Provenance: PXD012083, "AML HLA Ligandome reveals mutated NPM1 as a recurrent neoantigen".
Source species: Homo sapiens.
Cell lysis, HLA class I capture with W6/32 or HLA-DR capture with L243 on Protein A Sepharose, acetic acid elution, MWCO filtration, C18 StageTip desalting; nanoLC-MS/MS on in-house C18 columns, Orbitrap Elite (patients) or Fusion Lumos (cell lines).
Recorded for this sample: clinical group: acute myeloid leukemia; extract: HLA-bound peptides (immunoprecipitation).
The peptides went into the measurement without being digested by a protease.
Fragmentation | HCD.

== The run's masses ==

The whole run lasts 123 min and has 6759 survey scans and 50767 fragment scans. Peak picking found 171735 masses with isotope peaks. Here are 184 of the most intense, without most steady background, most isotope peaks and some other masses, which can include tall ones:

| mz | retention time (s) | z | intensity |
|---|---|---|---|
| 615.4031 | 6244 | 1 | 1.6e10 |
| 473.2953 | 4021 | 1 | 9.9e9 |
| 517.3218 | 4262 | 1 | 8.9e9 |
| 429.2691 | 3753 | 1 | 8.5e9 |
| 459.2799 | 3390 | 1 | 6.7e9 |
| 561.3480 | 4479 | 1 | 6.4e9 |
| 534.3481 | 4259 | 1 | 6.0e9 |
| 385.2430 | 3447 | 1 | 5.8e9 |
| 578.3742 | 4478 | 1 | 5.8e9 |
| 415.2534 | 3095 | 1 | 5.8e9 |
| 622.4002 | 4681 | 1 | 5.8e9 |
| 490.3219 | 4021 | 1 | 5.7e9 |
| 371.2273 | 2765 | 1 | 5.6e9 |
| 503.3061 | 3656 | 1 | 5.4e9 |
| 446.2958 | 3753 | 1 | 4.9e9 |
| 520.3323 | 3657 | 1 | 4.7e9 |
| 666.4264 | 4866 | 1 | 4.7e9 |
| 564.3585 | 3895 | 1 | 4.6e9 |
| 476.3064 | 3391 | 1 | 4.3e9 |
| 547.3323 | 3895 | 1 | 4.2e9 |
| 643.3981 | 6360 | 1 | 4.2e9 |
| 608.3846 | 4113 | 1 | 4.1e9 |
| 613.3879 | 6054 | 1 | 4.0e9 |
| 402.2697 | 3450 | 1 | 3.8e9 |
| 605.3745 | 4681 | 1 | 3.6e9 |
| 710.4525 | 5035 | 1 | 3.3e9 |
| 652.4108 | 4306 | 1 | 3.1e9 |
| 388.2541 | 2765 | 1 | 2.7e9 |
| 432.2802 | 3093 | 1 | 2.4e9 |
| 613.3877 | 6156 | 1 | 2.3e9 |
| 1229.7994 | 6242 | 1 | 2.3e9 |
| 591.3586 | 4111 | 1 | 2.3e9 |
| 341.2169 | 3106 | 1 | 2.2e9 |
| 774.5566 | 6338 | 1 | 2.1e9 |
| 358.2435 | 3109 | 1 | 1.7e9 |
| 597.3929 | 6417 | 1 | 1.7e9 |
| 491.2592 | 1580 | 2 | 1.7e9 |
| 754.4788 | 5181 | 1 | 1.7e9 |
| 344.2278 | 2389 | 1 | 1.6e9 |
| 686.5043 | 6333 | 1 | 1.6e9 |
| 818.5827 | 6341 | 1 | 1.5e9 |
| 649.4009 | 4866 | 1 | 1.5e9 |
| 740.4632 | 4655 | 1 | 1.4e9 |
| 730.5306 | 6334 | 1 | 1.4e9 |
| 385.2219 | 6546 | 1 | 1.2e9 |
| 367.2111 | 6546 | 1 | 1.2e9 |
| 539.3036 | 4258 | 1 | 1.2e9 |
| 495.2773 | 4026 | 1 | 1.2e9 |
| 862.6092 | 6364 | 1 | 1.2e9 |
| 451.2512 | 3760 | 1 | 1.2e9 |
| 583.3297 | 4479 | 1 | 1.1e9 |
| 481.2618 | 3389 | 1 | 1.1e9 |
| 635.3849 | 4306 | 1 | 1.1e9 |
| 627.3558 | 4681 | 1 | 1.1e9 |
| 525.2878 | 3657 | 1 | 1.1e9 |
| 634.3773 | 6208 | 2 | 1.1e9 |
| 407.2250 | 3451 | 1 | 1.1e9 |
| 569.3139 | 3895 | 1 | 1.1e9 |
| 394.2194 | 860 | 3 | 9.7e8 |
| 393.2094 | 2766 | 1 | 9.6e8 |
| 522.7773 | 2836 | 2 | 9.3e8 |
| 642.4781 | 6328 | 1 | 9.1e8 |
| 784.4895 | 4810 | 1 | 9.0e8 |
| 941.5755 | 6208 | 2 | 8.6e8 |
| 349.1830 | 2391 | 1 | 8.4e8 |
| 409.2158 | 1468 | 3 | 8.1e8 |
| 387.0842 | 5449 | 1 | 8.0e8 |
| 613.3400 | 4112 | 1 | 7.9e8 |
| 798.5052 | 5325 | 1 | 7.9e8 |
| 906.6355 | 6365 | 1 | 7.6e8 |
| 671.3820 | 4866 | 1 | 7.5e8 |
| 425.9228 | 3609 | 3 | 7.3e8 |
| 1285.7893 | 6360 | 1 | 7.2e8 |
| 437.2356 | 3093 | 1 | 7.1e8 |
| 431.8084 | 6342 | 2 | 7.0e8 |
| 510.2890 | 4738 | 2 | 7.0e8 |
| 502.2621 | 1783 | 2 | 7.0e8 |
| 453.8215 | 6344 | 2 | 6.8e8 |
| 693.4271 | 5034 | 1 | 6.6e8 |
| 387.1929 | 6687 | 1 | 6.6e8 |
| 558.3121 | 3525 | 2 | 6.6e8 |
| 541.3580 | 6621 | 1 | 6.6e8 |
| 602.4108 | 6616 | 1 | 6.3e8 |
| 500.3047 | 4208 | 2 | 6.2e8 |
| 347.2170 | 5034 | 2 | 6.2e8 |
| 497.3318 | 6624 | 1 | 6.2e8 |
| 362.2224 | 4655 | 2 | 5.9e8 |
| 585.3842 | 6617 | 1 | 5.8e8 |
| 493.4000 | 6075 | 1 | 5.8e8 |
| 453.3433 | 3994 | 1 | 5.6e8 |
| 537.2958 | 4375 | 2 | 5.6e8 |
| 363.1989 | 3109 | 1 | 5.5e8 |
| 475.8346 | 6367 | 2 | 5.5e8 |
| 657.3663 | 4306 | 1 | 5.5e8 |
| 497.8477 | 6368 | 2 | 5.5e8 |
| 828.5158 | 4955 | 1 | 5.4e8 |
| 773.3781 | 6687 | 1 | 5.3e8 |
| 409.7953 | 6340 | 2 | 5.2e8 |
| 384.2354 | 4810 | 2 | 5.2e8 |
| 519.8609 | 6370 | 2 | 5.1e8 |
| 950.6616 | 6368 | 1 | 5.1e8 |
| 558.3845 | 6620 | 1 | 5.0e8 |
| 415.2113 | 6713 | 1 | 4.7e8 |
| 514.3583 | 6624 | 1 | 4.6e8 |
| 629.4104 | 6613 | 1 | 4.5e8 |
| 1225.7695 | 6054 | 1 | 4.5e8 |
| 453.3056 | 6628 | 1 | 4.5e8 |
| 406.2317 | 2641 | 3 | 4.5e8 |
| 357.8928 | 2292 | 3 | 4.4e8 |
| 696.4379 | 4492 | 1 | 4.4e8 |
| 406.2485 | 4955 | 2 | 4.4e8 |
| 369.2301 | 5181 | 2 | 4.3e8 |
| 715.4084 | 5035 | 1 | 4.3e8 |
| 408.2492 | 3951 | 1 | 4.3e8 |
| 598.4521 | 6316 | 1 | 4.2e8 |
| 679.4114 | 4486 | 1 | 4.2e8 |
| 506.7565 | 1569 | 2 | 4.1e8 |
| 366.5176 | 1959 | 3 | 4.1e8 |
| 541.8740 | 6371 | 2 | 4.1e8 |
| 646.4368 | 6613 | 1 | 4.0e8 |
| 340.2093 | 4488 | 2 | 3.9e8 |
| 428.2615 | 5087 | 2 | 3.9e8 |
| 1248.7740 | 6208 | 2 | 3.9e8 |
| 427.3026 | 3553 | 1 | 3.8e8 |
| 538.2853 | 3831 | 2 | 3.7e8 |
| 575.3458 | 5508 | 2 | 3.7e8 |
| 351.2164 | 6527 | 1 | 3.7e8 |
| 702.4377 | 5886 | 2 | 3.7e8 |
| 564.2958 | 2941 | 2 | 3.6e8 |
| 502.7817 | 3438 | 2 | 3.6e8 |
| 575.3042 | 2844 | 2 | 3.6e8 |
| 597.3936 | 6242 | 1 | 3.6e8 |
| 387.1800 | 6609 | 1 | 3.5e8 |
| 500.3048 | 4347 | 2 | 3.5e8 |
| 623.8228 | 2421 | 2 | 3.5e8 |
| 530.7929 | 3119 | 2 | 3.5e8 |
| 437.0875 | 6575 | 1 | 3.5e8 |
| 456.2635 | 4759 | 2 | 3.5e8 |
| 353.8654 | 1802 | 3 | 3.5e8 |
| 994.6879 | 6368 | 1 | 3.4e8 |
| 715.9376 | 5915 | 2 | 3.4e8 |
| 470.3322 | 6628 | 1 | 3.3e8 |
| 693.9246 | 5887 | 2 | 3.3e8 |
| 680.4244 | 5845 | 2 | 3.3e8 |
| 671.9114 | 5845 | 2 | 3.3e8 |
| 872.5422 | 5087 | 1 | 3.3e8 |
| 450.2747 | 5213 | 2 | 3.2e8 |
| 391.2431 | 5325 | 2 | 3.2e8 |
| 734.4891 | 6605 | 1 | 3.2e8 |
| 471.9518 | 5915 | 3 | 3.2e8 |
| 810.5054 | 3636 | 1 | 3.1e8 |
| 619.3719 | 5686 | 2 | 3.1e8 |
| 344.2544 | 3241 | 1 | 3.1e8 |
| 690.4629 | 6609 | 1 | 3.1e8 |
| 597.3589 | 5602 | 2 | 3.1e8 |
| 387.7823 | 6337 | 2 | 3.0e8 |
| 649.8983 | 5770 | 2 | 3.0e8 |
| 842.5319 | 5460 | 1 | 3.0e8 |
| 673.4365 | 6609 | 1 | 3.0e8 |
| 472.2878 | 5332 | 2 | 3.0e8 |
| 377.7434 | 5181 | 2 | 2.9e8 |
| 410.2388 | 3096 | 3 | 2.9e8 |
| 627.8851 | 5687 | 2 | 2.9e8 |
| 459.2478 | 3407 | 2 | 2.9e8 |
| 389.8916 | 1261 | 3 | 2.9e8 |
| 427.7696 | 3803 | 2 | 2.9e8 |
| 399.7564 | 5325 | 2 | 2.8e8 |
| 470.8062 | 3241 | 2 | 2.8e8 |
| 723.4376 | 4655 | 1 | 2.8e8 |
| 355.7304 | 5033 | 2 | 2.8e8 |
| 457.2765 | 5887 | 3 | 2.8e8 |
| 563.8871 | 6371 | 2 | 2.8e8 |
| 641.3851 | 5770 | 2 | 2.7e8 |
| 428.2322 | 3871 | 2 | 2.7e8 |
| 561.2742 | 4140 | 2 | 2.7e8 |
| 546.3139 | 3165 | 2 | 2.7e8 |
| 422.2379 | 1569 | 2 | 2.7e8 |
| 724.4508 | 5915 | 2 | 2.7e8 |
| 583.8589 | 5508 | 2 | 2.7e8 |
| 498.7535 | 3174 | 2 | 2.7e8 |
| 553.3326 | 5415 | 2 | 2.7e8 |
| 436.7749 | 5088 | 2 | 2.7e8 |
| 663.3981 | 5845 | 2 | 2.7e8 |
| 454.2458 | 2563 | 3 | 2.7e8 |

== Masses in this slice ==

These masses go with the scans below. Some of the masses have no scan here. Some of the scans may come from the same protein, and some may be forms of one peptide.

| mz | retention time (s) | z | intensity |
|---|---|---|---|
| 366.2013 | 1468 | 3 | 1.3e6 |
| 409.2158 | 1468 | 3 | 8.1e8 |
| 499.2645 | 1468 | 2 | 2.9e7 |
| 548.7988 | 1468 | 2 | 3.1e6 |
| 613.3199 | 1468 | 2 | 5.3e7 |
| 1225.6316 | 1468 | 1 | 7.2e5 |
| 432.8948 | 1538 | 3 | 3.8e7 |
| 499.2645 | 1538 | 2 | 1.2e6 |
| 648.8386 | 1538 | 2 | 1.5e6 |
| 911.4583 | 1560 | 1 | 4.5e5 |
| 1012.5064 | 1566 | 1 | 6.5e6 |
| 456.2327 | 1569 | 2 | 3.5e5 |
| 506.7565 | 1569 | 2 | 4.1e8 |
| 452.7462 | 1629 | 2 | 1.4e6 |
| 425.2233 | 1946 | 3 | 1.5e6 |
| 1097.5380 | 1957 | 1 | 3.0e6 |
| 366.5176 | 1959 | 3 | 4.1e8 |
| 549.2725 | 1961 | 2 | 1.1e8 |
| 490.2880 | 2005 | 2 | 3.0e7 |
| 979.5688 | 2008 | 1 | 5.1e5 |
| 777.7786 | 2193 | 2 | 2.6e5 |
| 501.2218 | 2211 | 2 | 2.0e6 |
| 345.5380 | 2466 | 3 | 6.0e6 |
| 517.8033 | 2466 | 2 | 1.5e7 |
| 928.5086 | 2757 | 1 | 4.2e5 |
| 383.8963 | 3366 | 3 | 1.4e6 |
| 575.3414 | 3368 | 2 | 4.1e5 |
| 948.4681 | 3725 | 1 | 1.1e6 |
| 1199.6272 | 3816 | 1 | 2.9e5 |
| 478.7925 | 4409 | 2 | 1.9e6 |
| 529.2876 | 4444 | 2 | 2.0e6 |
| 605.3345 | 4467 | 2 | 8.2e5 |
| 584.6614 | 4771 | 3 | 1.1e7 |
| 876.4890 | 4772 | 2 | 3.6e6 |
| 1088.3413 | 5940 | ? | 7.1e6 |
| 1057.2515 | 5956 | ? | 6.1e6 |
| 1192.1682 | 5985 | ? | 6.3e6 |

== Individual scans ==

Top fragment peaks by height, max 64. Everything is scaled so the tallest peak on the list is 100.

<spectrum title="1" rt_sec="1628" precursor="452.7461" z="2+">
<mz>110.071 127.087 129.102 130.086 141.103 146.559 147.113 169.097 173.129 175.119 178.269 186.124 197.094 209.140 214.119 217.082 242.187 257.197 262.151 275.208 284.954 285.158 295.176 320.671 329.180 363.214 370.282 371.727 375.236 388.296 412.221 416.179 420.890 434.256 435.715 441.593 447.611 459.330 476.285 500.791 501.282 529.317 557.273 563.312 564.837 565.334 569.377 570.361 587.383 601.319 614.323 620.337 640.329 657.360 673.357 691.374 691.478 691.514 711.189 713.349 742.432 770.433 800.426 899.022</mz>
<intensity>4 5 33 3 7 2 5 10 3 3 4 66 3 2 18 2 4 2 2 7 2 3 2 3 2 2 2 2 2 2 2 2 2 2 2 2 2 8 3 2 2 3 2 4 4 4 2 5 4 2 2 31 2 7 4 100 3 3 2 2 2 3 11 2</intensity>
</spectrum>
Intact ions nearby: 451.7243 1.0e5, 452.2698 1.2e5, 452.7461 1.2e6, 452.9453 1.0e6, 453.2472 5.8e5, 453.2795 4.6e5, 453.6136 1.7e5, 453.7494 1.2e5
Fragment matches:
* 175.119 = y1
* 262.151 = y2
* 375.236 = y3
* 476.285 = y4
* 563.312 = y5
* 620.337 = y6
* 691.374 = y7
* 214.119 = b2
* 285.158 = b3
* 673.357 = y7-H2O
* 197.094 = b2-NH3
* 713.349 = b8-NH3
* 186.124 = a2
ID: NVAGSTLSR, probability 0.99
From: Actin-like protein 10 (ACTL10, Q5JWF8)

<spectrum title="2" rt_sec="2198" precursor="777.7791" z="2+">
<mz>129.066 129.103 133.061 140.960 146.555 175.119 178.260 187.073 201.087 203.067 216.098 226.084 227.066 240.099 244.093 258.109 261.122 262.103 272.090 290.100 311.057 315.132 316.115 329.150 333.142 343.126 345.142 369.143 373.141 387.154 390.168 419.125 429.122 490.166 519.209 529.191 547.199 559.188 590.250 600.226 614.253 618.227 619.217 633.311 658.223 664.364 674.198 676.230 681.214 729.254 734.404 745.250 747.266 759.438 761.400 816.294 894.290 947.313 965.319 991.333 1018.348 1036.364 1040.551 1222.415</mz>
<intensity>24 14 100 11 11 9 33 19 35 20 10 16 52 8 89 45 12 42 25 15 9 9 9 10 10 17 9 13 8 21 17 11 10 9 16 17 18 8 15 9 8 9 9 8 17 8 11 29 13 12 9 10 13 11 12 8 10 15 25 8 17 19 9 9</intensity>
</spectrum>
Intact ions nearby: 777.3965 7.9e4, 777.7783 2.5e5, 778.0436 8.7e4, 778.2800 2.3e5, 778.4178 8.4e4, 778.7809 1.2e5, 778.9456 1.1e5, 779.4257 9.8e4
Fragment matches:
* 133.061 = y1
* 262.103 = y2
* 333.142 = y3
* 390.168 = y4
* 519.209 = y5
* 590.250 = y6
* 203.067 = b2
* 290.100 = b3
* 547.199 = b6
* 676.230 = b7
* 894.290 = b9
* 965.319 = b10
* 1036.364 = b11
* 1222.415 = b13
* 244.093 = y2-H2O
* 315.132 = y3-H2O
* 316.115 = y3-NH3
* 373.141 = y4-NH3
* 991.333 = y10-NH3
* 272.090 = b3-H2O
* 343.126 = b4-H2O
* 529.191 = b6-H2O
* 658.223 = b7-H2O
* 947.313 = b10-H2O
* 1018.348 = b11-H2O
* 129.066 = int. AG
* 187.073 = int. GE
* 201.087 = int. AE
* 216.098 = int. SAG
* 240.099 = int. AGE-H2O
* 258.109 = int. AGE
* 329.150 = int. AAEG
* 345.142 = int. SAGE
* 387.154 = int. AGEE
* 419.125 = int. GEEC
ID: SDSAGEECDAAEGAEN, probability 0.99
From: 14-3-3 protein theta (YWHAQ, P27348)

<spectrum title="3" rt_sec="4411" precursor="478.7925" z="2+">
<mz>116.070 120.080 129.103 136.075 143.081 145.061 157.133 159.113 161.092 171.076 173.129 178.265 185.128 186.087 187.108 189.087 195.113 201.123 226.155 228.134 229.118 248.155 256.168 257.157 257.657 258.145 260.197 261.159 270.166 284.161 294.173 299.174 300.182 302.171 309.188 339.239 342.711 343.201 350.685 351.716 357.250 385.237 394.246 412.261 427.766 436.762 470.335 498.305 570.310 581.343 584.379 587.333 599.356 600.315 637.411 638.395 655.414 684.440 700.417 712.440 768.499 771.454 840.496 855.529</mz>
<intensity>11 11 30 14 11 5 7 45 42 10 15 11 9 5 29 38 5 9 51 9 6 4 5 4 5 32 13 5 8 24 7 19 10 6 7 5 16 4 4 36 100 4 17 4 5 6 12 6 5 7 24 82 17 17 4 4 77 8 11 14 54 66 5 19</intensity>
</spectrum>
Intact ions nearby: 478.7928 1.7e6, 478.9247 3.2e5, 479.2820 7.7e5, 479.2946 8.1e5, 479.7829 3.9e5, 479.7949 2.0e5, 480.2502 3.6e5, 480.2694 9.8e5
Fragment matches:
* 260.197 = y2
* 357.250 = y3
* 470.335 = y4
* 584.379 = y5
* 655.414 = y6
* 768.499 = y7
* 855.529 = y8
* 189.087 = b2
* 302.171 = b3
* 339.239 = y3-H2O
* 171.076 = b2-H2O
* 284.161 = b3-H2O
* 161.092 = a2
* 299.174 = int. IAN
ID: TSIANLPKL, probability 0.99
From: Acidic leucine-rich nuclear phosphoprotein 32 family member A (ANP32A, P39687) (or a close relative)
Probably mixed in: SVALPAIMR, charge 2, m/z 479.28; its peaks: b2 187.108, b3 258.145, y5 587.333, y6 700.417, y7 771.454

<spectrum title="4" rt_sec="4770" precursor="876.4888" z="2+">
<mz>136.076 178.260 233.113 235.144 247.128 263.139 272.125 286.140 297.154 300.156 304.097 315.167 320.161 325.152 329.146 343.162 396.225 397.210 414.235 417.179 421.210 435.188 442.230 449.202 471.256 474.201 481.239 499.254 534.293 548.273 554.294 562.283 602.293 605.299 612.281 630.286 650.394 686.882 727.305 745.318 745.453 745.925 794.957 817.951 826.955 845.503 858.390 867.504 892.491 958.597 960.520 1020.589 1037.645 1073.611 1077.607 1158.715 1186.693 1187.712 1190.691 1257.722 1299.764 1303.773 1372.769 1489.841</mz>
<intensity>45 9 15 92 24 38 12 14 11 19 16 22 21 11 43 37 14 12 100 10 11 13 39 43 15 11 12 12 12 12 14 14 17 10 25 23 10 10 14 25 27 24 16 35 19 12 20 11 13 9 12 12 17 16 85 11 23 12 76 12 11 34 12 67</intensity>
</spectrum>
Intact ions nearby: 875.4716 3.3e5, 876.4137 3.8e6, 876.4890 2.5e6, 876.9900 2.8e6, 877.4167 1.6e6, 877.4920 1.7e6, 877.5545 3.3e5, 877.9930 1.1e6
Fragment matches:
* 233.113 = y2
* 892.491 = y8
* 1020.589 = y9
* 1077.607 = y10
* 1190.691 = y11
* 1303.773 = y12
* 1489.841 = y14
* 794.957 = y15++
* 263.139 = b2
* 320.161 = b3
* 449.202 = b4
* 562.283 = b5
* 1073.611 = b10
* 1186.693 = b11
* 650.394 = b12++
* 817.951 = b15++
* 435.188 = y4-H2O
* 548.273 = y5-H2O
* 235.144 = a2
* 421.210 = a4
* 534.293 = a5
* 286.140 = int. VGE
* 300.156 = int. GEI
* 136.076 = Imm-Y
ID: YVGEIIGKRGIIGYDV, probability 0.99
From: ATP synthase F(0) complex subunit g, mitochondrial (ATP5MG, O75964)

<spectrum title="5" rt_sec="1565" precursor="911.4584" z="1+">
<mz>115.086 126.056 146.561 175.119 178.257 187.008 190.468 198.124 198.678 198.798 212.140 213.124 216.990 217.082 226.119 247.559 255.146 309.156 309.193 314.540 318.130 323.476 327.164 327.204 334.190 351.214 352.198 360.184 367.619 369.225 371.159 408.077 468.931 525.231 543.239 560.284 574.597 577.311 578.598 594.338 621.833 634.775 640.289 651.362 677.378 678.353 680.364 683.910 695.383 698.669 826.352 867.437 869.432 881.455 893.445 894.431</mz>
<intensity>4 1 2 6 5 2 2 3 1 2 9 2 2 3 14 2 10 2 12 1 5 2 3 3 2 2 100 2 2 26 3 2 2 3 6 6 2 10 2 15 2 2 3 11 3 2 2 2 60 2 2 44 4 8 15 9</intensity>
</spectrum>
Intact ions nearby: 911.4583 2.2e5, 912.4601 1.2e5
Fragment matches:
* 175.119 = y1
* 369.225 = y3
* 594.338 = y5
* 695.383 = y6
* 217.082 = b2
* 318.130 = b3
* 543.239 = b5
* 640.289 = b6
* 351.214 = y3-H2O
* 577.311 = y5-NH3
* 677.378 = y6-H2O
* 678.353 = y6-NH3
* 525.231 = b5-H2O
* 893.445 = parent-H2O
* 894.431 = parent-NH3
* 309.156 = int. TPQ-H2O
* 327.164 = int. TPQ
ID: SETPQPPR, probability 0.99
From: Mortality factor 4-like protein 1 (MORF4L1, Q9UBU8)

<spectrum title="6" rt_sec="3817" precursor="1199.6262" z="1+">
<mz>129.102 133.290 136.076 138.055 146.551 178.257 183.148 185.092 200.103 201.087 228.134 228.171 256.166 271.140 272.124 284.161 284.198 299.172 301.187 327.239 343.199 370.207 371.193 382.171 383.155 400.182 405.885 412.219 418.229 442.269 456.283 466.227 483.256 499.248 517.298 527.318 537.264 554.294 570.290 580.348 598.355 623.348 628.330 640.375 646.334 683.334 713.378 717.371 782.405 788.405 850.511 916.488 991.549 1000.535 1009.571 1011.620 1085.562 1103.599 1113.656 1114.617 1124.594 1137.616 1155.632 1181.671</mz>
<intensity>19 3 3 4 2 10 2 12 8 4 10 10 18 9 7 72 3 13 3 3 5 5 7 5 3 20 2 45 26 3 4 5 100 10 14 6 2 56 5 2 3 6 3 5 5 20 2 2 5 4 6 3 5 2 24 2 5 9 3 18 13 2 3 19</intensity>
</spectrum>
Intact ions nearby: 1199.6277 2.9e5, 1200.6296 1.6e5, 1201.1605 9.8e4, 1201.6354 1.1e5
Fragment matches:
* 418.229 = y4
* 517.298 = y5
* 646.334 = y6
* 717.371 = y7
* 185.092 = b2
* 284.161 = b3
* 412.219 = b4
* 483.256 = b5
* 554.294 = b6
* 683.334 = b7
* 782.405 = b8
* 1009.571 = b10
* 1124.594 = b11
* 272.124 = y3-H2O
* 628.330 = y6-H2O
* 537.264 = b6-NH3
* 991.549 = b10-H2O
* 256.166 = a3
* 200.103 = int. QA
* 201.087 = int. AE
* 228.134 = int. VQ
* 228.171 = int. VK
* 271.140 = int. QAA
* 299.172 = int. AVQ
* 327.239 = int. VKV
* 343.199 = int. KVD
* 370.207 = int. AVQA
* 371.193 = int. AAEV
* 400.182 = int. QAAE
* 442.269 = int. VKVD
* 456.283 = int. EVKV
ID: (ac)-AAVQAAEVKVDG, probability 0.99
From: Lysine--tRNA ligase (KARS1, Q15046)

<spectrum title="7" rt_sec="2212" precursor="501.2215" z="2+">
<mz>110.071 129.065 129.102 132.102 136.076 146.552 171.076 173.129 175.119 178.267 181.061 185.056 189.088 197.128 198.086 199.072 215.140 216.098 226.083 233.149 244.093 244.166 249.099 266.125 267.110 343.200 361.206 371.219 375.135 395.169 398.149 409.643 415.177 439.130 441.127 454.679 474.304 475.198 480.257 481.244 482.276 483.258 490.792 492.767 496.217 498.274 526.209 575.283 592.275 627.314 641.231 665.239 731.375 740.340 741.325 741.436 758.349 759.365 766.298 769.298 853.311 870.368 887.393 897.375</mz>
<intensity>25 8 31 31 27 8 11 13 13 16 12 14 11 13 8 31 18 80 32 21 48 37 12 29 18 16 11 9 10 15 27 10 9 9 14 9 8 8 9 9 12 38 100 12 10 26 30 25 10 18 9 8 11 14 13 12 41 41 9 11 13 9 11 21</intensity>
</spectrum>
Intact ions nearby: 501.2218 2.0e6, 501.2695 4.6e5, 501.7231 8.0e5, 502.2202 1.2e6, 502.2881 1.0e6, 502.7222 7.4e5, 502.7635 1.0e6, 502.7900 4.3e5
Fragment matches:
* 132.102 = y1
* 233.149 = y2
* 361.206 = y3
* 498.274 = y4
* 627.314 = y5
* 758.349 = y6
* 887.393 = y7
* 244.093 = b2
* 375.135 = b3
* 641.231 = b5
* 769.298 = b6
* 215.140 = y2-H2O
* 343.200 = y3-H2O
* 480.257 = y4-H2O
* 481.244 = y4-NH3
* 740.340 = y6-H2O
* 741.325 = y6-NH3
* 870.368 = y7-NH3
* 226.083 = b2-H2O
* 853.311 = b7-NH3
* 216.098 = a2
* 395.169 = int. EHQ
* 398.149 = int. MEH
* 496.217 = int. EHQT
* 526.209 = int. MEHQ
* 110.071 = Imm-H
ID: NEMEHQTL, probability 0.99
From: N(6)-adenine-specific methyltransferase METTL4 (METTL4, Q8N3J2)

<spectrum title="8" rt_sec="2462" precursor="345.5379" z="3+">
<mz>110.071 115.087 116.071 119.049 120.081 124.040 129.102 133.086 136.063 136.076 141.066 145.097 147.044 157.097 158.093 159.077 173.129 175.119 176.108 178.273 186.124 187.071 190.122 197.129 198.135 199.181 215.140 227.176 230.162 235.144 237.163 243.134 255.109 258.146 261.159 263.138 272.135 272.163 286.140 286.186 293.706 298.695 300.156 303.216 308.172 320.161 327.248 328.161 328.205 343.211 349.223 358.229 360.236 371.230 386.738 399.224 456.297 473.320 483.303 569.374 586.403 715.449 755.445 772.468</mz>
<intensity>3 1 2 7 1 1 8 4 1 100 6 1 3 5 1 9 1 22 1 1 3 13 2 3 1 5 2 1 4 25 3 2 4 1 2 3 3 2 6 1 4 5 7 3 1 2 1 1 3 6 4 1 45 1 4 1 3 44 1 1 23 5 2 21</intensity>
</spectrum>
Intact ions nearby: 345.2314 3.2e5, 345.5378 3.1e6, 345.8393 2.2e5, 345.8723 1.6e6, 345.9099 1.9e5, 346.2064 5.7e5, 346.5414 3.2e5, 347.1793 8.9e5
Relative to scan 4, the neutral mass is about 717.37 Da lighter. The peaks in common include that scan's b2 and b3. Shifted by that mass: scan 4's y8 to 175.119 (y1 here), y9 to 303.216 (y2 here), y10 to 360.236 (y3 here), y11 to 473.320 (y4 here), y12 to 586.403 (y5 here).
Fragment matches:
* 175.119 = y1
* 303.216 = y2
* 360.236 = y3
* 473.320 = y4
* 237.163 = y4++
* 586.403 = y5
* 293.706 = y5++
* 715.449 = y6
* 358.229 = y6++
* 772.468 = y7
* 386.738 = y7++
* 263.138 = b2
* 320.161 = b3
* 158.093 = y1-NH3
* 286.186 = y2-NH3
* 343.211 = y3-NH3
* 456.297 = y4-NH3
* 569.374 = y5-NH3
* 349.223 = y6-H2O++
* 755.445 = y7-NH3
* 235.144 = a2
* 129.102 = int. VG-CO
* 157.097 = int. VG
* 159.077 = int. GE-CO
* 186.124 = int. GK
* 187.071 = int. GE
* 199.181 = int. II-CO
* 215.140 = int. EI-CO
* 227.176 = int. II
* 243.134 = int. EI
* 286.140 = int. VGE
* 300.156 = int. GEI
* 399.224 = int. VGEI
* 136.076 = Imm-Y
ID: YVGEIIGKR, probability 0.99
From: ATP synthase F(0) complex subunit g, mitochondrial (ATP5MG, O75964)

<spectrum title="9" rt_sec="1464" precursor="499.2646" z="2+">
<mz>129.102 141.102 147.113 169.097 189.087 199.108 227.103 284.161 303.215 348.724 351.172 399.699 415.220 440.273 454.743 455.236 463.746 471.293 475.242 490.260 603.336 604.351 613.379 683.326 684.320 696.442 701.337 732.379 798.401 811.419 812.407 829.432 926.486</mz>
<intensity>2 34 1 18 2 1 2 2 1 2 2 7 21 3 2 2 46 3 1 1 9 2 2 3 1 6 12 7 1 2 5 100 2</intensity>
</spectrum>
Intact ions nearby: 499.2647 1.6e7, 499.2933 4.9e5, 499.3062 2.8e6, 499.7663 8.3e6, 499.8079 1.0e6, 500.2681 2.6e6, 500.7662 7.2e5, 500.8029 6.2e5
Fragment matches:
* 147.113 = y1
* 303.215 = y2
* 440.273 = y3
* 603.336 = y4
* 732.379 = y5
* 829.432 = y6
* 415.220 = y6++
* 926.486 = y7
* 463.746 = y7++
* 169.097 = b2
* 129.102 = y1-H2O
* 811.419 = y6-H2O
* 812.407 = y6-NH3
* 454.743 = y7-H2O++
* 455.236 = y7-NH3++
* 141.102 = a2
* 490.260 = parent-H2O++
* 199.108 = int. PE-CO
* 227.103 = int. PE
* 683.326 = int. PEYHR
ID: APPEYHRK, probability 0.99
From: Mortality factor 4-like protein 1 (MORF4L1, Q9UBU8)

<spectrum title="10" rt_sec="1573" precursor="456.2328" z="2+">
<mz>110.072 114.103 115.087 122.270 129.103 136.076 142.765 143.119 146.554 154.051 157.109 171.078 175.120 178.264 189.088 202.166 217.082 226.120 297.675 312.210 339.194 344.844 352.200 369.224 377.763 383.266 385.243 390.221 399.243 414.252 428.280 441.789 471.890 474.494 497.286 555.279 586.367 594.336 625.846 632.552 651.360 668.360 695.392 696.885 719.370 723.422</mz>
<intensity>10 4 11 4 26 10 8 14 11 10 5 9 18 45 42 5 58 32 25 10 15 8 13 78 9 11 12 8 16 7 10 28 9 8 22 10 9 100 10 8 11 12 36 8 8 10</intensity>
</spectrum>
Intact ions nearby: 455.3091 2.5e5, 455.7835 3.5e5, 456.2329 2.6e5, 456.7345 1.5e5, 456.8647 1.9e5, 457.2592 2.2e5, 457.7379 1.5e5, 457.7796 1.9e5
Same neutral mass as scan 5, in a different charge state and at about the same time. The peaks in common include that scan's b2, y1, y3, y5 and y6.
Fragment matches:
* 175.120 = y1
* 369.224 = y3
* 497.286 = y4
* 594.336 = y5
* 297.675 = y5++
* 695.392 = y6
* 217.082 = b2
* 157.109 = y1-H2O
* 352.200 = y3-NH3
* 339.194 = y6-H2O++
* 189.088 = a2
* 226.120 = int. PQ
ID: SETPQPPR, probability 0.99
From: Mortality factor 4-like protein 1 (MORF4L1, Q9UBU8)

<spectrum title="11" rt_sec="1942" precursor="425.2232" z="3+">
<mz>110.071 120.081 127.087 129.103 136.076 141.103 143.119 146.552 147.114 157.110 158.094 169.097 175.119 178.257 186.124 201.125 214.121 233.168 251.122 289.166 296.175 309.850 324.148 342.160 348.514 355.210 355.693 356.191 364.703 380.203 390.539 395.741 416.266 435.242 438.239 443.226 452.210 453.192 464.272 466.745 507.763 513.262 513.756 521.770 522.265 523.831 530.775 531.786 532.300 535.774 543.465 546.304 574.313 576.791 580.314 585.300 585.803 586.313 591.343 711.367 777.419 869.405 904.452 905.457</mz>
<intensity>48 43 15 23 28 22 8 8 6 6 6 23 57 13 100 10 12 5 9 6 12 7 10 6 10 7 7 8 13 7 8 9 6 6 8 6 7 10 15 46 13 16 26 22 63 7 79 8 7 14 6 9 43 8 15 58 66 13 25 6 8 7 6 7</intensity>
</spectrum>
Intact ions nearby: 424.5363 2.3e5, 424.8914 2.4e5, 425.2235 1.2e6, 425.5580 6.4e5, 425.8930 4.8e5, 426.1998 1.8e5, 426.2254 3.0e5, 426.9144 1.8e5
Fragment matches:
* 175.119 = y1
* 591.343 = y4
* 296.175 = y4++
* 364.703 = y5++
* 438.239 = y6++
* 466.745 = y7++
* 530.775 = y8++
* 580.314 = y9++
* 214.121 = b2
* 342.160 = b6++
* 157.110 = y1-H2O
* 158.094 = y1-NH3
* 574.313 = y4-NH3
* 711.367 = y5-NH3
* 356.191 = y5-NH3++
* 522.265 = y8-NH3++
* 186.124 = a2
* 110.071 = Imm-H
* 120.081 = Imm-F
* 136.076 = Imm-Y
ID: NVQGFHPYRR, probability 0.99
From: DAZ-associated protein 1 (DAZAP1, Q96EP5)

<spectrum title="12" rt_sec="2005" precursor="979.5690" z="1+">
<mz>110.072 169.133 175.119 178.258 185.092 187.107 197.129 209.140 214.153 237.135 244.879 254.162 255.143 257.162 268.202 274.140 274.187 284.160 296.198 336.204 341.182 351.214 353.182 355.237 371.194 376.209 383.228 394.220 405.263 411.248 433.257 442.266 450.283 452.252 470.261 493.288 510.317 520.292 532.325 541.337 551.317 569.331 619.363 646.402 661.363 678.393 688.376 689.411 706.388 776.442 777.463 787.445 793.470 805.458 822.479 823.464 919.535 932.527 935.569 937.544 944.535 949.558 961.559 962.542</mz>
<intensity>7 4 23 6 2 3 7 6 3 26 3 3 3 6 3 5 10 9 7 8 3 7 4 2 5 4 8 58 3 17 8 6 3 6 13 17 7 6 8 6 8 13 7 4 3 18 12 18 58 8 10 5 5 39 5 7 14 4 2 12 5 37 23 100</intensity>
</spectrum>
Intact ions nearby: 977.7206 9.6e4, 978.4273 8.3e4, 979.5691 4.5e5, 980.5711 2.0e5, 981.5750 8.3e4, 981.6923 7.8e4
Fragment matches:
* 175.119 = y1
* 274.187 = y2
* 411.248 = y3
* 510.317 = y4
* 793.470 = y7
* 187.107 = b2
* 274.140 = b3
* 371.194 = b4
* 470.261 = b5
* 569.331 = b6
* 706.388 = b7
* 805.458 = b8
* 493.288 = y4-NH3
* 689.411 = y6-NH3
* 776.442 = y7-NH3
* 353.182 = b4-H2O
* 452.252 = b5-H2O
* 551.317 = b6-H2O
* 688.376 = b7-H2O
* 787.445 = b8-H2O
* 442.266 = a5
* 541.337 = a6
* 678.393 = a7
* 777.463 = a8
* 961.559 = parent-H2O
* 962.542 = parent-NH3
* 169.133 = int. PV-CO
* 185.092 = int. SP
* 197.129 = int. PV
* 209.140 = int. VH-CO
* 237.135 = int. VH
* 284.160 = int. VSP
* 296.198 = int. PVV
* 336.204 = int. VVH
* 383.228 = int. VSPV
* 433.257 = int. PVVH
* 532.325 = int. PVVHV
* 110.072 = Imm-H
ID: SVSPVVHVR, probability 0.99
From: Heterogeneous nuclear ribonucleoprotein L-like (HNRNPLL, Q8WVV9)

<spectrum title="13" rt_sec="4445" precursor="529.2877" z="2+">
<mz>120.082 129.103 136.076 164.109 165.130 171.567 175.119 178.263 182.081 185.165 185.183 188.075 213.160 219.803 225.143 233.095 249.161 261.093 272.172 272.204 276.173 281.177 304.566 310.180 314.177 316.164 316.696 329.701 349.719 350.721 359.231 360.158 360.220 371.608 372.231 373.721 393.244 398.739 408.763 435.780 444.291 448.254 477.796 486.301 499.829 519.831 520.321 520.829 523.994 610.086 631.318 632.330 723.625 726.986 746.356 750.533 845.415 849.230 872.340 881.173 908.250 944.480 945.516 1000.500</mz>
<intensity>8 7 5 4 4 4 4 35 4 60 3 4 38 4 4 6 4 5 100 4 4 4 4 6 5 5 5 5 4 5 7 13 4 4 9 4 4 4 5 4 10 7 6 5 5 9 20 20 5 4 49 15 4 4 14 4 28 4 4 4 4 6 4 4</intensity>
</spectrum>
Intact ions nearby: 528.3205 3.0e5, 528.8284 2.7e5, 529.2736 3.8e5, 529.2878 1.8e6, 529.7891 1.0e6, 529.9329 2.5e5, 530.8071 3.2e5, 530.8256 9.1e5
Fragment matches:
* 175.119 = y1
* 272.172 = y2
* 631.318 = y5
* 316.164 = y5++
* 746.356 = y6
* 845.415 = y7
* 944.480 = y8
* 213.160 = b2
* 185.165 = a2
* 360.158 = int. DPF
* 120.082 = Imm-F
ID: IVVDPFDPR, probability 0.99
From: E3 ubiquitin-protein ligase CBL (CBL, P22681)

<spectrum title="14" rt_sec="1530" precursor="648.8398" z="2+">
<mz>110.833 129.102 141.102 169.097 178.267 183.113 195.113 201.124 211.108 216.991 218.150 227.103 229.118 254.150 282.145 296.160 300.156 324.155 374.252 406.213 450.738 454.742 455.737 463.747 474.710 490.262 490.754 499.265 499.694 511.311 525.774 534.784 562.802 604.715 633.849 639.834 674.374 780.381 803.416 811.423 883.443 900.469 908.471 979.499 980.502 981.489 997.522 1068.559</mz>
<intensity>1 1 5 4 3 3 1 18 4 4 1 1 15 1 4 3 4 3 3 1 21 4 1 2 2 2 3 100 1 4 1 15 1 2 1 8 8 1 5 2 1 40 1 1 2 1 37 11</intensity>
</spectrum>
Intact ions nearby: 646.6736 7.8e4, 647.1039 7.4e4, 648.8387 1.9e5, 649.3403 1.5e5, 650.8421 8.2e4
Fragment matches:
* 218.150 = y2
* 374.252 = y3
* 511.311 = y4
* 674.374 = y5
* 803.416 = y6
* 900.469 = y7
* 450.738 = y7++
* 997.522 = y8
* 499.265 = y8++
* 1068.559 = y9
* 534.784 = y9++
* 229.118 = b2
* 300.156 = b3
* 883.443 = y7-NH3
* 980.502 = y8-NH3
* 490.262 = y8-H2O++
* 490.754 = y8-NH3++
* 525.774 = y9-H2O++
* 211.108 = b2-H2O
* 282.145 = b3-H2O
* 201.124 = a2
* 639.834 = parent-H2O++
* 141.102 = int. AP-CO
* 169.097 = int. AP
* 195.113 = int. PP
* 227.103 = int. PE
* 324.155 = int. PPE
* 780.381 = int. PPEYHR
* 811.423 = int. PEYHRK
ID: EVAPPEYHRKA, probability 0.99
From: Mortality factor 4-like protein 1 (MORF4L1, Q9UBU8)

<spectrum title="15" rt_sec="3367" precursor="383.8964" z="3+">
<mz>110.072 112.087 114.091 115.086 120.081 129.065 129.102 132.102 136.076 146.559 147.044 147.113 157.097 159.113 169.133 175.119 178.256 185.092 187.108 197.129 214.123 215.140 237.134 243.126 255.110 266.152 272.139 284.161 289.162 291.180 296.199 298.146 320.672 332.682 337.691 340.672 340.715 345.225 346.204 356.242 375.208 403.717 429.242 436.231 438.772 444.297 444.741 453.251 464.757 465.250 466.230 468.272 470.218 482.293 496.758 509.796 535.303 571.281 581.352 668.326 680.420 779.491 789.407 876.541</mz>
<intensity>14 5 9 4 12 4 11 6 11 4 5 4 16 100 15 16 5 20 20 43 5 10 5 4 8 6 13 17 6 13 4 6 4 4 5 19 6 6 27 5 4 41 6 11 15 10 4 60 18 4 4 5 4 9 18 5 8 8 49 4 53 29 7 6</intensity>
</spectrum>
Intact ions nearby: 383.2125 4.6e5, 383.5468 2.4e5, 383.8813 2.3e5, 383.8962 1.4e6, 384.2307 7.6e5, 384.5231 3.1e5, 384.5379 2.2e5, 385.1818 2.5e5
Relative to scan 12, this peptide measures about 170.11 Da heavier. The peaks in common include that scan's b2. Moved by the same mass: that scan's y1 to 345.225 (y3 here), y2 to 444.297 (y4 here), y3 to 581.352 (y5 here), y4 to 680.420 (y6 here).
Fragment matches:
* 132.102 = y1
* 345.225 = y3
* 444.297 = y4
* 581.352 = y5
* 291.180 = y5++
* 680.420 = y6
* 340.715 = y6++
* 779.491 = y7
* 876.541 = y8
* 438.772 = y8++
* 482.293 = y9++
* 187.108 = b2
* 509.796 = b10++
* 114.091 = y1-H2O
* 159.113 = a2
* 266.152 = int. VSP-H2O
* 284.161 = int. VSP
* 296.199 = int. PVV
* 110.072 = Imm-H
* 112.087 = Imm-R-NH3
ID: SVSPVVHVRGL, probability 0.99
From: Heterogeneous nuclear ribonucleoprotein L-like (HNRNPLL, Q8WVV9)

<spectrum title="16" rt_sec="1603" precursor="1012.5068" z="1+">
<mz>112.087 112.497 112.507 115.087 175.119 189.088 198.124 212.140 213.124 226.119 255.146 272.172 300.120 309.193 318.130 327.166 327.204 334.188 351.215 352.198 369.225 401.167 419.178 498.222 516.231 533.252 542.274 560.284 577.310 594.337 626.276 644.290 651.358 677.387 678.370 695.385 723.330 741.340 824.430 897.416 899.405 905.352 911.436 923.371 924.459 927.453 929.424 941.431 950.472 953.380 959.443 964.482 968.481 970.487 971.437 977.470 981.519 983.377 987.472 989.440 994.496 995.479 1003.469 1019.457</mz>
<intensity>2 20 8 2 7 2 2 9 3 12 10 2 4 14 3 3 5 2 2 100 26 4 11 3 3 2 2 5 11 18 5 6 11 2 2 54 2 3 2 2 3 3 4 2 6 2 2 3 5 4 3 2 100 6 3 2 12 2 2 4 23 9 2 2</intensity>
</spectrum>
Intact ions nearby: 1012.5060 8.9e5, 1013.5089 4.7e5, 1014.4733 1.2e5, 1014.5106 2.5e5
Compared with scan 5, the neutral mass is about 101.05 Da heavier. The peaks in common include that scan's y1, y3, y5 and y6. Moved by the same mass: scan 5's b2 to 318.130 (b3 here), b3 to 419.178 (b4 here), b5 to 644.290 (b6 here), b6 to 741.340 (b7 here).
Fragment matches:
* 175.119 = y1
* 272.172 = y2
* 369.225 = y3
* 594.337 = y5
* 695.385 = y6
* 824.430 = y7
* 189.088 = b2
* 318.130 = b3
* 419.178 = b4
* 516.231 = b5
* 644.290 = b6
* 741.340 = b7
* 351.215 = y3-H2O
* 577.310 = y5-NH3
* 401.167 = b4-H2O
* 498.222 = b5-H2O
* 626.276 = b6-H2O
* 723.330 = b7-H2O
* 994.496 = parent-H2O
* 995.479 = parent-NH3
* 327.166 = int. TPQ
* 112.087 = Imm-R-NH3
ID: TSETPQPPR, probability 0.99
From: Mortality factor 4-like protein 1 (MORF4L1, Q9UBU8)

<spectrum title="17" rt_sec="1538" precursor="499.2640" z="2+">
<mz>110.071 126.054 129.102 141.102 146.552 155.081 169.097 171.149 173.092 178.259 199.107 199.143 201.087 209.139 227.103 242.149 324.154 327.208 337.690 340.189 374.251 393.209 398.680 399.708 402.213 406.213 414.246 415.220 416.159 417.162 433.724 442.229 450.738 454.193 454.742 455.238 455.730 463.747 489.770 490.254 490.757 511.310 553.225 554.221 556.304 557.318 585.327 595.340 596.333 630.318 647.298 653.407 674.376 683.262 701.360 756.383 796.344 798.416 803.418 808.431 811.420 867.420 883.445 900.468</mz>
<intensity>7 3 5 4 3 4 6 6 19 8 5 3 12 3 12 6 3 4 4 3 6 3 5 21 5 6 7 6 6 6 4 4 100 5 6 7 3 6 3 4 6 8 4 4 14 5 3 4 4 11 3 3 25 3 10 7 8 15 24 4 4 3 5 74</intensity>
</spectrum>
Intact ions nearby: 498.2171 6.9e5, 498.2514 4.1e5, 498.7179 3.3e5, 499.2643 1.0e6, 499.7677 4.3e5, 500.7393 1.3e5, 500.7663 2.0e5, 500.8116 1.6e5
Against scan 14, this peptide measures about 299.15 Da lighter. Shared peaks include scan 14's y3, y4, y5, y6, y7 and y7++.
Fragment matches:
* 374.251 = y3
* 511.310 = y4
* 674.376 = y5
* 337.690 = y5++
* 803.418 = y6
* 402.213 = y6++
* 900.468 = y7
* 450.738 = y7++
* 324.154 = b3
* 454.742 = b7++
* 393.209 = y6-H2O++
* 883.445 = y7-NH3
* 442.229 = y7-NH3++
* 490.254 = parent-H2O++
* 490.757 = parent-NH3++
* 199.107 = int. PE-CO
* 227.103 = int. PE
* 585.327 = int. YHRK
* 811.420 = int. PEYHRK
* 110.071 = Imm-H
ID: PPEYHRKA, probability 0.95
From: Mortality factor 4-like protein 1 (MORF4L1, Q9UBU8)

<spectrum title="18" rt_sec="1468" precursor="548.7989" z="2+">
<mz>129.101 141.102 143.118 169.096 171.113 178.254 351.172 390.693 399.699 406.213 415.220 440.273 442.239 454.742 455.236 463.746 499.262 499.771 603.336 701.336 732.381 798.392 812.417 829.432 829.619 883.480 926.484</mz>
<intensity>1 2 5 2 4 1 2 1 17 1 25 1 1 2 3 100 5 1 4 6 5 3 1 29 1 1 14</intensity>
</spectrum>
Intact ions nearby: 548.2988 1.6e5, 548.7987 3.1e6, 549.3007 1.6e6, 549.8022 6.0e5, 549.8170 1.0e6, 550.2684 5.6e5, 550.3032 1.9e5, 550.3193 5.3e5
Against scan 9, the neutral mass is about 99.07 Da heavier. The peaks in common include scan 9's y3, y4, y5, y6, y6++, y7 and y7++.
Fragment matches:
* 440.273 = y3
* 603.336 = y4
* 732.381 = y5
* 829.432 = y6
* 415.220 = y6++
* 926.484 = y7
* 463.746 = y7++
* 499.262 = y8++
* 171.113 = b2
* 129.101 = y1-H2O
* 406.213 = y6-H2O++
* 454.742 = y7-H2O++
* 455.236 = y7-NH3++
* 143.118 = a2
* 141.102 = int. AP-CO
* 169.096 = int. AP
ID: VAPPEYHRK, probability 0.99
From: Mortality factor 4-like protein 1 (MORF4L1, Q9UBU8)

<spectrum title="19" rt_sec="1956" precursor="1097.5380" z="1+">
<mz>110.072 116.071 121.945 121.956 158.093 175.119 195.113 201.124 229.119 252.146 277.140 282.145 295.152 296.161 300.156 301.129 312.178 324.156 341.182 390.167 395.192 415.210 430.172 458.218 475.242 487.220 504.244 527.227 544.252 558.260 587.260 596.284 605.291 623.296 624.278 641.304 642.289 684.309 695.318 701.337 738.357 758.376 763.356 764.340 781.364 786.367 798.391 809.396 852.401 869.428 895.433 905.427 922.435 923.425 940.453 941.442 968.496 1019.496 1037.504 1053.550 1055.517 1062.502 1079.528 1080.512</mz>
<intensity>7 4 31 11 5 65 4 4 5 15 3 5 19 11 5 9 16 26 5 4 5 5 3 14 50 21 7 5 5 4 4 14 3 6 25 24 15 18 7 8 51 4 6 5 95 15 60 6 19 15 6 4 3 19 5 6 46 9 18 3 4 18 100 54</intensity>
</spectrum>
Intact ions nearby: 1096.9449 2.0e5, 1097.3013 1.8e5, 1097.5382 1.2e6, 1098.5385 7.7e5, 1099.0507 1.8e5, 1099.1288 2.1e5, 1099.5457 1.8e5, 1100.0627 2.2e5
Compared with scan 14, the neutral mass is about 199.13 Da lighter. Shared peaks include that scan's b2 and b3. Shifted by that mass: that scan's y3 to 175.119 (y1 here), y4 to 312.178 (y2 here), y5 to 475.242 (y3 here), y7 to 701.337 (y5 here), y8 to 798.391 (y6 here).
Fragment matches:
* 175.119 = y1
* 312.178 = y2
* 475.242 = y3
* 701.337 = y5
* 798.391 = y6
* 869.428 = y7
* 968.496 = y8
* 229.119 = b2
* 300.156 = b3
* 786.367 = b7
* 923.425 = b8
* 587.260 = y4-NH3
* 684.309 = y5-NH3
* 781.364 = y6-NH3
* 852.401 = y7-NH3
* 605.291 = b6-H2O
* 201.124 = a2
* 758.376 = a7
* 895.433 = a8
* 1079.528 = parent-H2O
* 1080.512 = parent-NH3
* 195.113 = int. PP
* 301.129 = int. YH
* 324.156 = int. PPE
* 390.167 = int. PEY
* 395.192 = int. APPE
* 430.172 = int. EYH
* 487.220 = int. PPEY
* 527.227 = int. PEYH
* 624.278 = int. PPEYH
* 110.072 = Imm-H
ID: EVAPPEYHR, probability 0.99
From: Mortality factor 4-like protein 1 (MORF4L1, Q9UBU8)

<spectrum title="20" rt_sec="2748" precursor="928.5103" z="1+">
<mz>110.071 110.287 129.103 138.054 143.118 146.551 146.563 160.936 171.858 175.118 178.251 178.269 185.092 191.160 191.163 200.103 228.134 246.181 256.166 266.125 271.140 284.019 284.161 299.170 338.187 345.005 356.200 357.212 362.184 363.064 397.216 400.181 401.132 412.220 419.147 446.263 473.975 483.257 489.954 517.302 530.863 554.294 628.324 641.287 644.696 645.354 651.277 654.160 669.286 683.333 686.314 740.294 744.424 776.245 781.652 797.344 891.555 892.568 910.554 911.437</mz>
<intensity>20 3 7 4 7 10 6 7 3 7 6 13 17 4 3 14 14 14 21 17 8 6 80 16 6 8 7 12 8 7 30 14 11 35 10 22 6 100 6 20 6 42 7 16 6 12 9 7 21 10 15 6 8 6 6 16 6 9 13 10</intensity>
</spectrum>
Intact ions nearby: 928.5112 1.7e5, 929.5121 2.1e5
Relative to scan 6, the neutral mass is about 271.12 Da lighter. Shared peaks include scan 6's b2, b3, b4, b5, b6 and b7. Shifted by that mass: that scan's y5 to 246.181 (y2 here), y7 to 446.263 (y4 here).
Fragment matches:
* 246.181 = y2
* 446.263 = y4
* 517.302 = y5
* 645.354 = y6
* 744.424 = y7
* 185.092 = b2
* 284.161 = b3
* 412.220 = b4
* 483.257 = b5
* 554.294 = b6
* 683.333 = b7
* 129.103 = y1-H2O
* 357.212 = y3-H2O
* 628.324 = y6-NH3
* 256.166 = a3
* 200.103 = int. QA
* 228.134 = int. VQ
* 271.140 = int. QAA
* 299.170 = int. AVQ
* 400.181 = int. QAAE
ID: (ac)-AAVQAAEVK, probability 0.99
From: Lysine--tRNA ligase (KARS1, Q15046)

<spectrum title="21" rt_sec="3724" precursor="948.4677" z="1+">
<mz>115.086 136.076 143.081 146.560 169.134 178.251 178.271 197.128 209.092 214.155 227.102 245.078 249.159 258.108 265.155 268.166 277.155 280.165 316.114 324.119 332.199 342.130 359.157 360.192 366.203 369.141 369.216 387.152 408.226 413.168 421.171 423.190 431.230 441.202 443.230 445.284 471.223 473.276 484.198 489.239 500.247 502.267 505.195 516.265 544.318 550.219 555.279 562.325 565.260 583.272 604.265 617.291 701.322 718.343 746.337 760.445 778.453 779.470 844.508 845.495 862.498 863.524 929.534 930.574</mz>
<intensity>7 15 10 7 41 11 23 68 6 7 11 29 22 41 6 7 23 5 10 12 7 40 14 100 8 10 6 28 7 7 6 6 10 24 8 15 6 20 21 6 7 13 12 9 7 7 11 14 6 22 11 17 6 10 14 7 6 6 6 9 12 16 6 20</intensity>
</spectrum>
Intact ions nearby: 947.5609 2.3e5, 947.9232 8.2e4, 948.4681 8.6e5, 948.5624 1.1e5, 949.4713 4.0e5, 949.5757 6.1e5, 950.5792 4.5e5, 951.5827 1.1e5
Fragment matches:
* 366.203 = y3
* 562.325 = y5
* 143.081 = b2
* 258.108 = b3
* 387.152 = b4
* 583.272 = b6
* 746.337 = b7
* 369.141 = b4-H2O
* 565.260 = b6-H2O
* 115.086 = a2
* 359.157 = a4
* 555.279 = a6
* 718.343 = a7
* 316.114 = int. ADE
* 324.119 = int. DEP-H2O
* 342.130 = int. DEP
* 360.192 = int. PVY
* 413.168 = int. ADEP
* 441.202 = int. DEPV
* 473.276 = int. PVYI
* 489.239 = int. EPVY
* 136.076 = Imm-Y
ID: AADEPVYIA, probability 0.99
From: Heterogeneous nuclear ribonucleoprotein L-like (HNRNPLL, Q8WVV9)

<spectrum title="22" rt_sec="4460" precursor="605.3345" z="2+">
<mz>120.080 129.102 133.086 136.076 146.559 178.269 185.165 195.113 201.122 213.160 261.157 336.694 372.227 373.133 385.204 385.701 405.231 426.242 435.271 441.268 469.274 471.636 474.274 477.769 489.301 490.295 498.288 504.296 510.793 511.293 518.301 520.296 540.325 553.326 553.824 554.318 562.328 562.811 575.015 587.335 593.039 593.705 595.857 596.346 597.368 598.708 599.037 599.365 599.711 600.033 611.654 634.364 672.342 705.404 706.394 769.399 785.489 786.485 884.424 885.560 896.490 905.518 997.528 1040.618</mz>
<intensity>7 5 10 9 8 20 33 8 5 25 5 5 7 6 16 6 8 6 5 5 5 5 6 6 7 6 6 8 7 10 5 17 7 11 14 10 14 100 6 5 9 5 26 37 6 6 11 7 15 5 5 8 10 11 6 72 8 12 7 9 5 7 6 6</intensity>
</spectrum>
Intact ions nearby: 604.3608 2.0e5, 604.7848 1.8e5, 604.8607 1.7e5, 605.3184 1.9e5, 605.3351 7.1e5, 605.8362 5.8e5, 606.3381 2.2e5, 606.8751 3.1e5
Fragment matches:
* 261.157 = y2
* 672.342 = y5
* 769.399 = y6
* 385.204 = y6++
* 884.424 = y7
* 997.528 = y8
* 213.160 = b2
* 441.268 = b4
* 129.102 = y1-H2O
* 185.165 = a2
ID: IVIDPPWQNK, probability 0.90
From: N(6)-adenine-specific methyltransferase METTL4 (METTL4, Q8N3J2)

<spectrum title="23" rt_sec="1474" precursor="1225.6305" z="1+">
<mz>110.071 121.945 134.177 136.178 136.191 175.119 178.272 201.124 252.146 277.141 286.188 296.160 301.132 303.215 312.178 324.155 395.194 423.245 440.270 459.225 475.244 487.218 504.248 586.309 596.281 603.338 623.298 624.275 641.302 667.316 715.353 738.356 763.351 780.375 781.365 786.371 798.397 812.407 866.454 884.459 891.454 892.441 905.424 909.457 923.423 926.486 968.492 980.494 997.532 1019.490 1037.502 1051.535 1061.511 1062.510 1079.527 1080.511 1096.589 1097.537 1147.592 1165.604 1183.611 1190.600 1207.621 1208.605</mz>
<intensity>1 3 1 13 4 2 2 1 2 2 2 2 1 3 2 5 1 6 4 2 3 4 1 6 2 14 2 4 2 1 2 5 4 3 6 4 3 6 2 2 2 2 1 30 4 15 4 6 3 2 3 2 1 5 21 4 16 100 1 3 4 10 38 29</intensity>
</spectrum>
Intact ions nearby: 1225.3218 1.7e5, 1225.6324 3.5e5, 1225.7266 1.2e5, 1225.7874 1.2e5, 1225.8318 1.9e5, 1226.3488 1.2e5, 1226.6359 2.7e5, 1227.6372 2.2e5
Compared with scan 14, the neutral mass is about 71.04 Da lighter. Moved by the same mass: that scan's y3 to 303.215 (y2 here), y4 to 440.270 (y3 here), y5 to 603.338 (y4 here), y8 to 926.486 (y7 here), y9 to 997.532 (y8 here).
Fragment matches:
* 303.215 = y2
* 440.270 = y3
* 603.338 = y4
* 926.486 = y7
* 997.532 = y8
* 1096.589 = y9
* 623.298 = b6
* 786.371 = b7
* 923.423 = b8
* 1079.527 = b9
* 715.353 = y5-NH3
* 812.407 = y6-NH3
* 909.457 = y7-NH3
* 980.494 = y8-NH3
* 905.424 = b8-H2O
* 1061.511 = b9-H2O
* 1062.510 = b9-NH3
* 201.124 = a2
* 1051.535 = a9
* 1207.621 = parent-H2O
* 1208.605 = parent-NH3
* 301.132 = int. YH
* 324.155 = int. PPE
* 395.194 = int. APPE
* 487.218 = int. PPEY
* 624.275 = int. PPEYH
* 780.375 = int. PPEYHR
* 110.071 = Imm-H
ID: EVAPPEYHRK, probability 0.99
From: Mortality factor 4-like protein 1 (MORF4L1, Q9UBU8)

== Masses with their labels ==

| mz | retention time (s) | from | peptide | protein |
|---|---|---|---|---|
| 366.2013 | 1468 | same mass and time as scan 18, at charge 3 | VAPPEYHRK | MORF4L1 |
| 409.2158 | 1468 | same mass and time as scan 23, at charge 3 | EVAPPEYHRK | MORF4L1 |
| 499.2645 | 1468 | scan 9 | APPEYHRK | MORF4L1 |
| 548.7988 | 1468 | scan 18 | VAPPEYHRK | MORF4L1 |
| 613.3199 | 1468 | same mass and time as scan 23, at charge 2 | EVAPPEYHRK | MORF4L1 |
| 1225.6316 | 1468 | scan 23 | EVAPPEYHRK | MORF4L1 |
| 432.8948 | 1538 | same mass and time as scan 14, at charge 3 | EVAPPEYHRKA | MORF4L1 |
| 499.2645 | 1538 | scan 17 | PPEYHRKA | MORF4L1 |
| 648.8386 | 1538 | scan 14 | EVAPPEYHRKA | MORF4L1 |
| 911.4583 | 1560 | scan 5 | SETPQPPR | MORF4L1 |
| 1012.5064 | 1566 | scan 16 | TSETPQPPR | MORF4L1 |
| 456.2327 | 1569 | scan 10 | SETPQPPR | MORF4L1 |
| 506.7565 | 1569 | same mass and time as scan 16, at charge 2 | TSETPQPPR | MORF4L1 |
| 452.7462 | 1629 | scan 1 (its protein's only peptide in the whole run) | NVAGSTLSR | ACTL10 (rests on one peptide) |
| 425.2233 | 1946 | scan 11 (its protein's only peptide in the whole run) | NVQGFHPYRR | DAZAP1 (rests on one peptide) |
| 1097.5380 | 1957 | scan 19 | EVAPPEYHR | MORF4L1 |
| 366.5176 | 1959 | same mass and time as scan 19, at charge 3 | EVAPPEYHR | MORF4L1 |
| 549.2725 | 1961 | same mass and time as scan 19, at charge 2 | EVAPPEYHR | MORF4L1 |
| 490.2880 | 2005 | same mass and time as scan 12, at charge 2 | SVSPVVHVR | HNRNPLL |
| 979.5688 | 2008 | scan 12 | SVSPVVHVR | HNRNPLL |
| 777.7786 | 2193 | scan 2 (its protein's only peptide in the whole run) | SDSAGEECDAAEGAEN | YWHAQ (rests on one peptide) |
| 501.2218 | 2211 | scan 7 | NEMEHQTL | METTL4 |
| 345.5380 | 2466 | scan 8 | YVGEIIGKR | ATP5MG |
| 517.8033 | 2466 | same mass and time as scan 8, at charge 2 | YVGEIIGKR | ATP5MG |
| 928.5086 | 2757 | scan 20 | (ac)-AAVQAAEVK | KARS1 |
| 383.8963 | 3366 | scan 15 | SVSPVVHVRGL | HNRNPLL |
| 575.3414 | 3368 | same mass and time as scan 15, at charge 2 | SVSPVVHVRGL | HNRNPLL |
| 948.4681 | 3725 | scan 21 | AADEPVYIA | HNRNPLL |
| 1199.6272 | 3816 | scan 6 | (ac)-AAVQAAEVKVDG | KARS1 |
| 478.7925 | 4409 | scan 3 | TSIANLPKL | ANP32A (or a close relative) |
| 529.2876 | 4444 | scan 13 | IVVDPFDPR | CBL |
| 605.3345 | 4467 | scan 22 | IVIDPPWQNK | METTL4 |
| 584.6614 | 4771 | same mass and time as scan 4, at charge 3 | YVGEIIGKRGIIGYDV | ATP5MG |
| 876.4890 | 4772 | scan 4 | YVGEIIGKRGIIGYDV | ATP5MG |
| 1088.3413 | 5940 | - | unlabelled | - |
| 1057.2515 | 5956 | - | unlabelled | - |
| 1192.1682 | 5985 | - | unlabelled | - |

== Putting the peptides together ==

- Scans 4 and 8: 2 peptides of ATP synthase F(0) complex subunit g, mitochondrial (ATP5MG, O75964). These scans cover residues 88-103 of its 103 residues.
- Scans 5, 9, 10, 14, 16, 17, 18, 19 and 23: 8 peptides of Mortality factor 4-like protein 1 (MORF4L1, Q9UBU8). These scans cover residues 165-173 and 351-361 of its 362 residues.
- Scans 6 and 20: 2 peptides of Lysine--tRNA ligase (KARS1, Q15046). These scans cover residues 2-13 of its 597 residues.
- Scans 7 and 22: 2 peptides of N(6)-adenine-specific methyltransferase METTL4 (METTL4, Q8N3J2). These scans cover residues 212-219 and 284-293 of its 472 residues.
- Scans 12, 15 and 21: 3 peptides of Heterogeneous nuclear ribonucleoprotein L-like (HNRNPLL, Q8WVV9). These scans cover residues 73-83 and 131-139 of its 542 residues.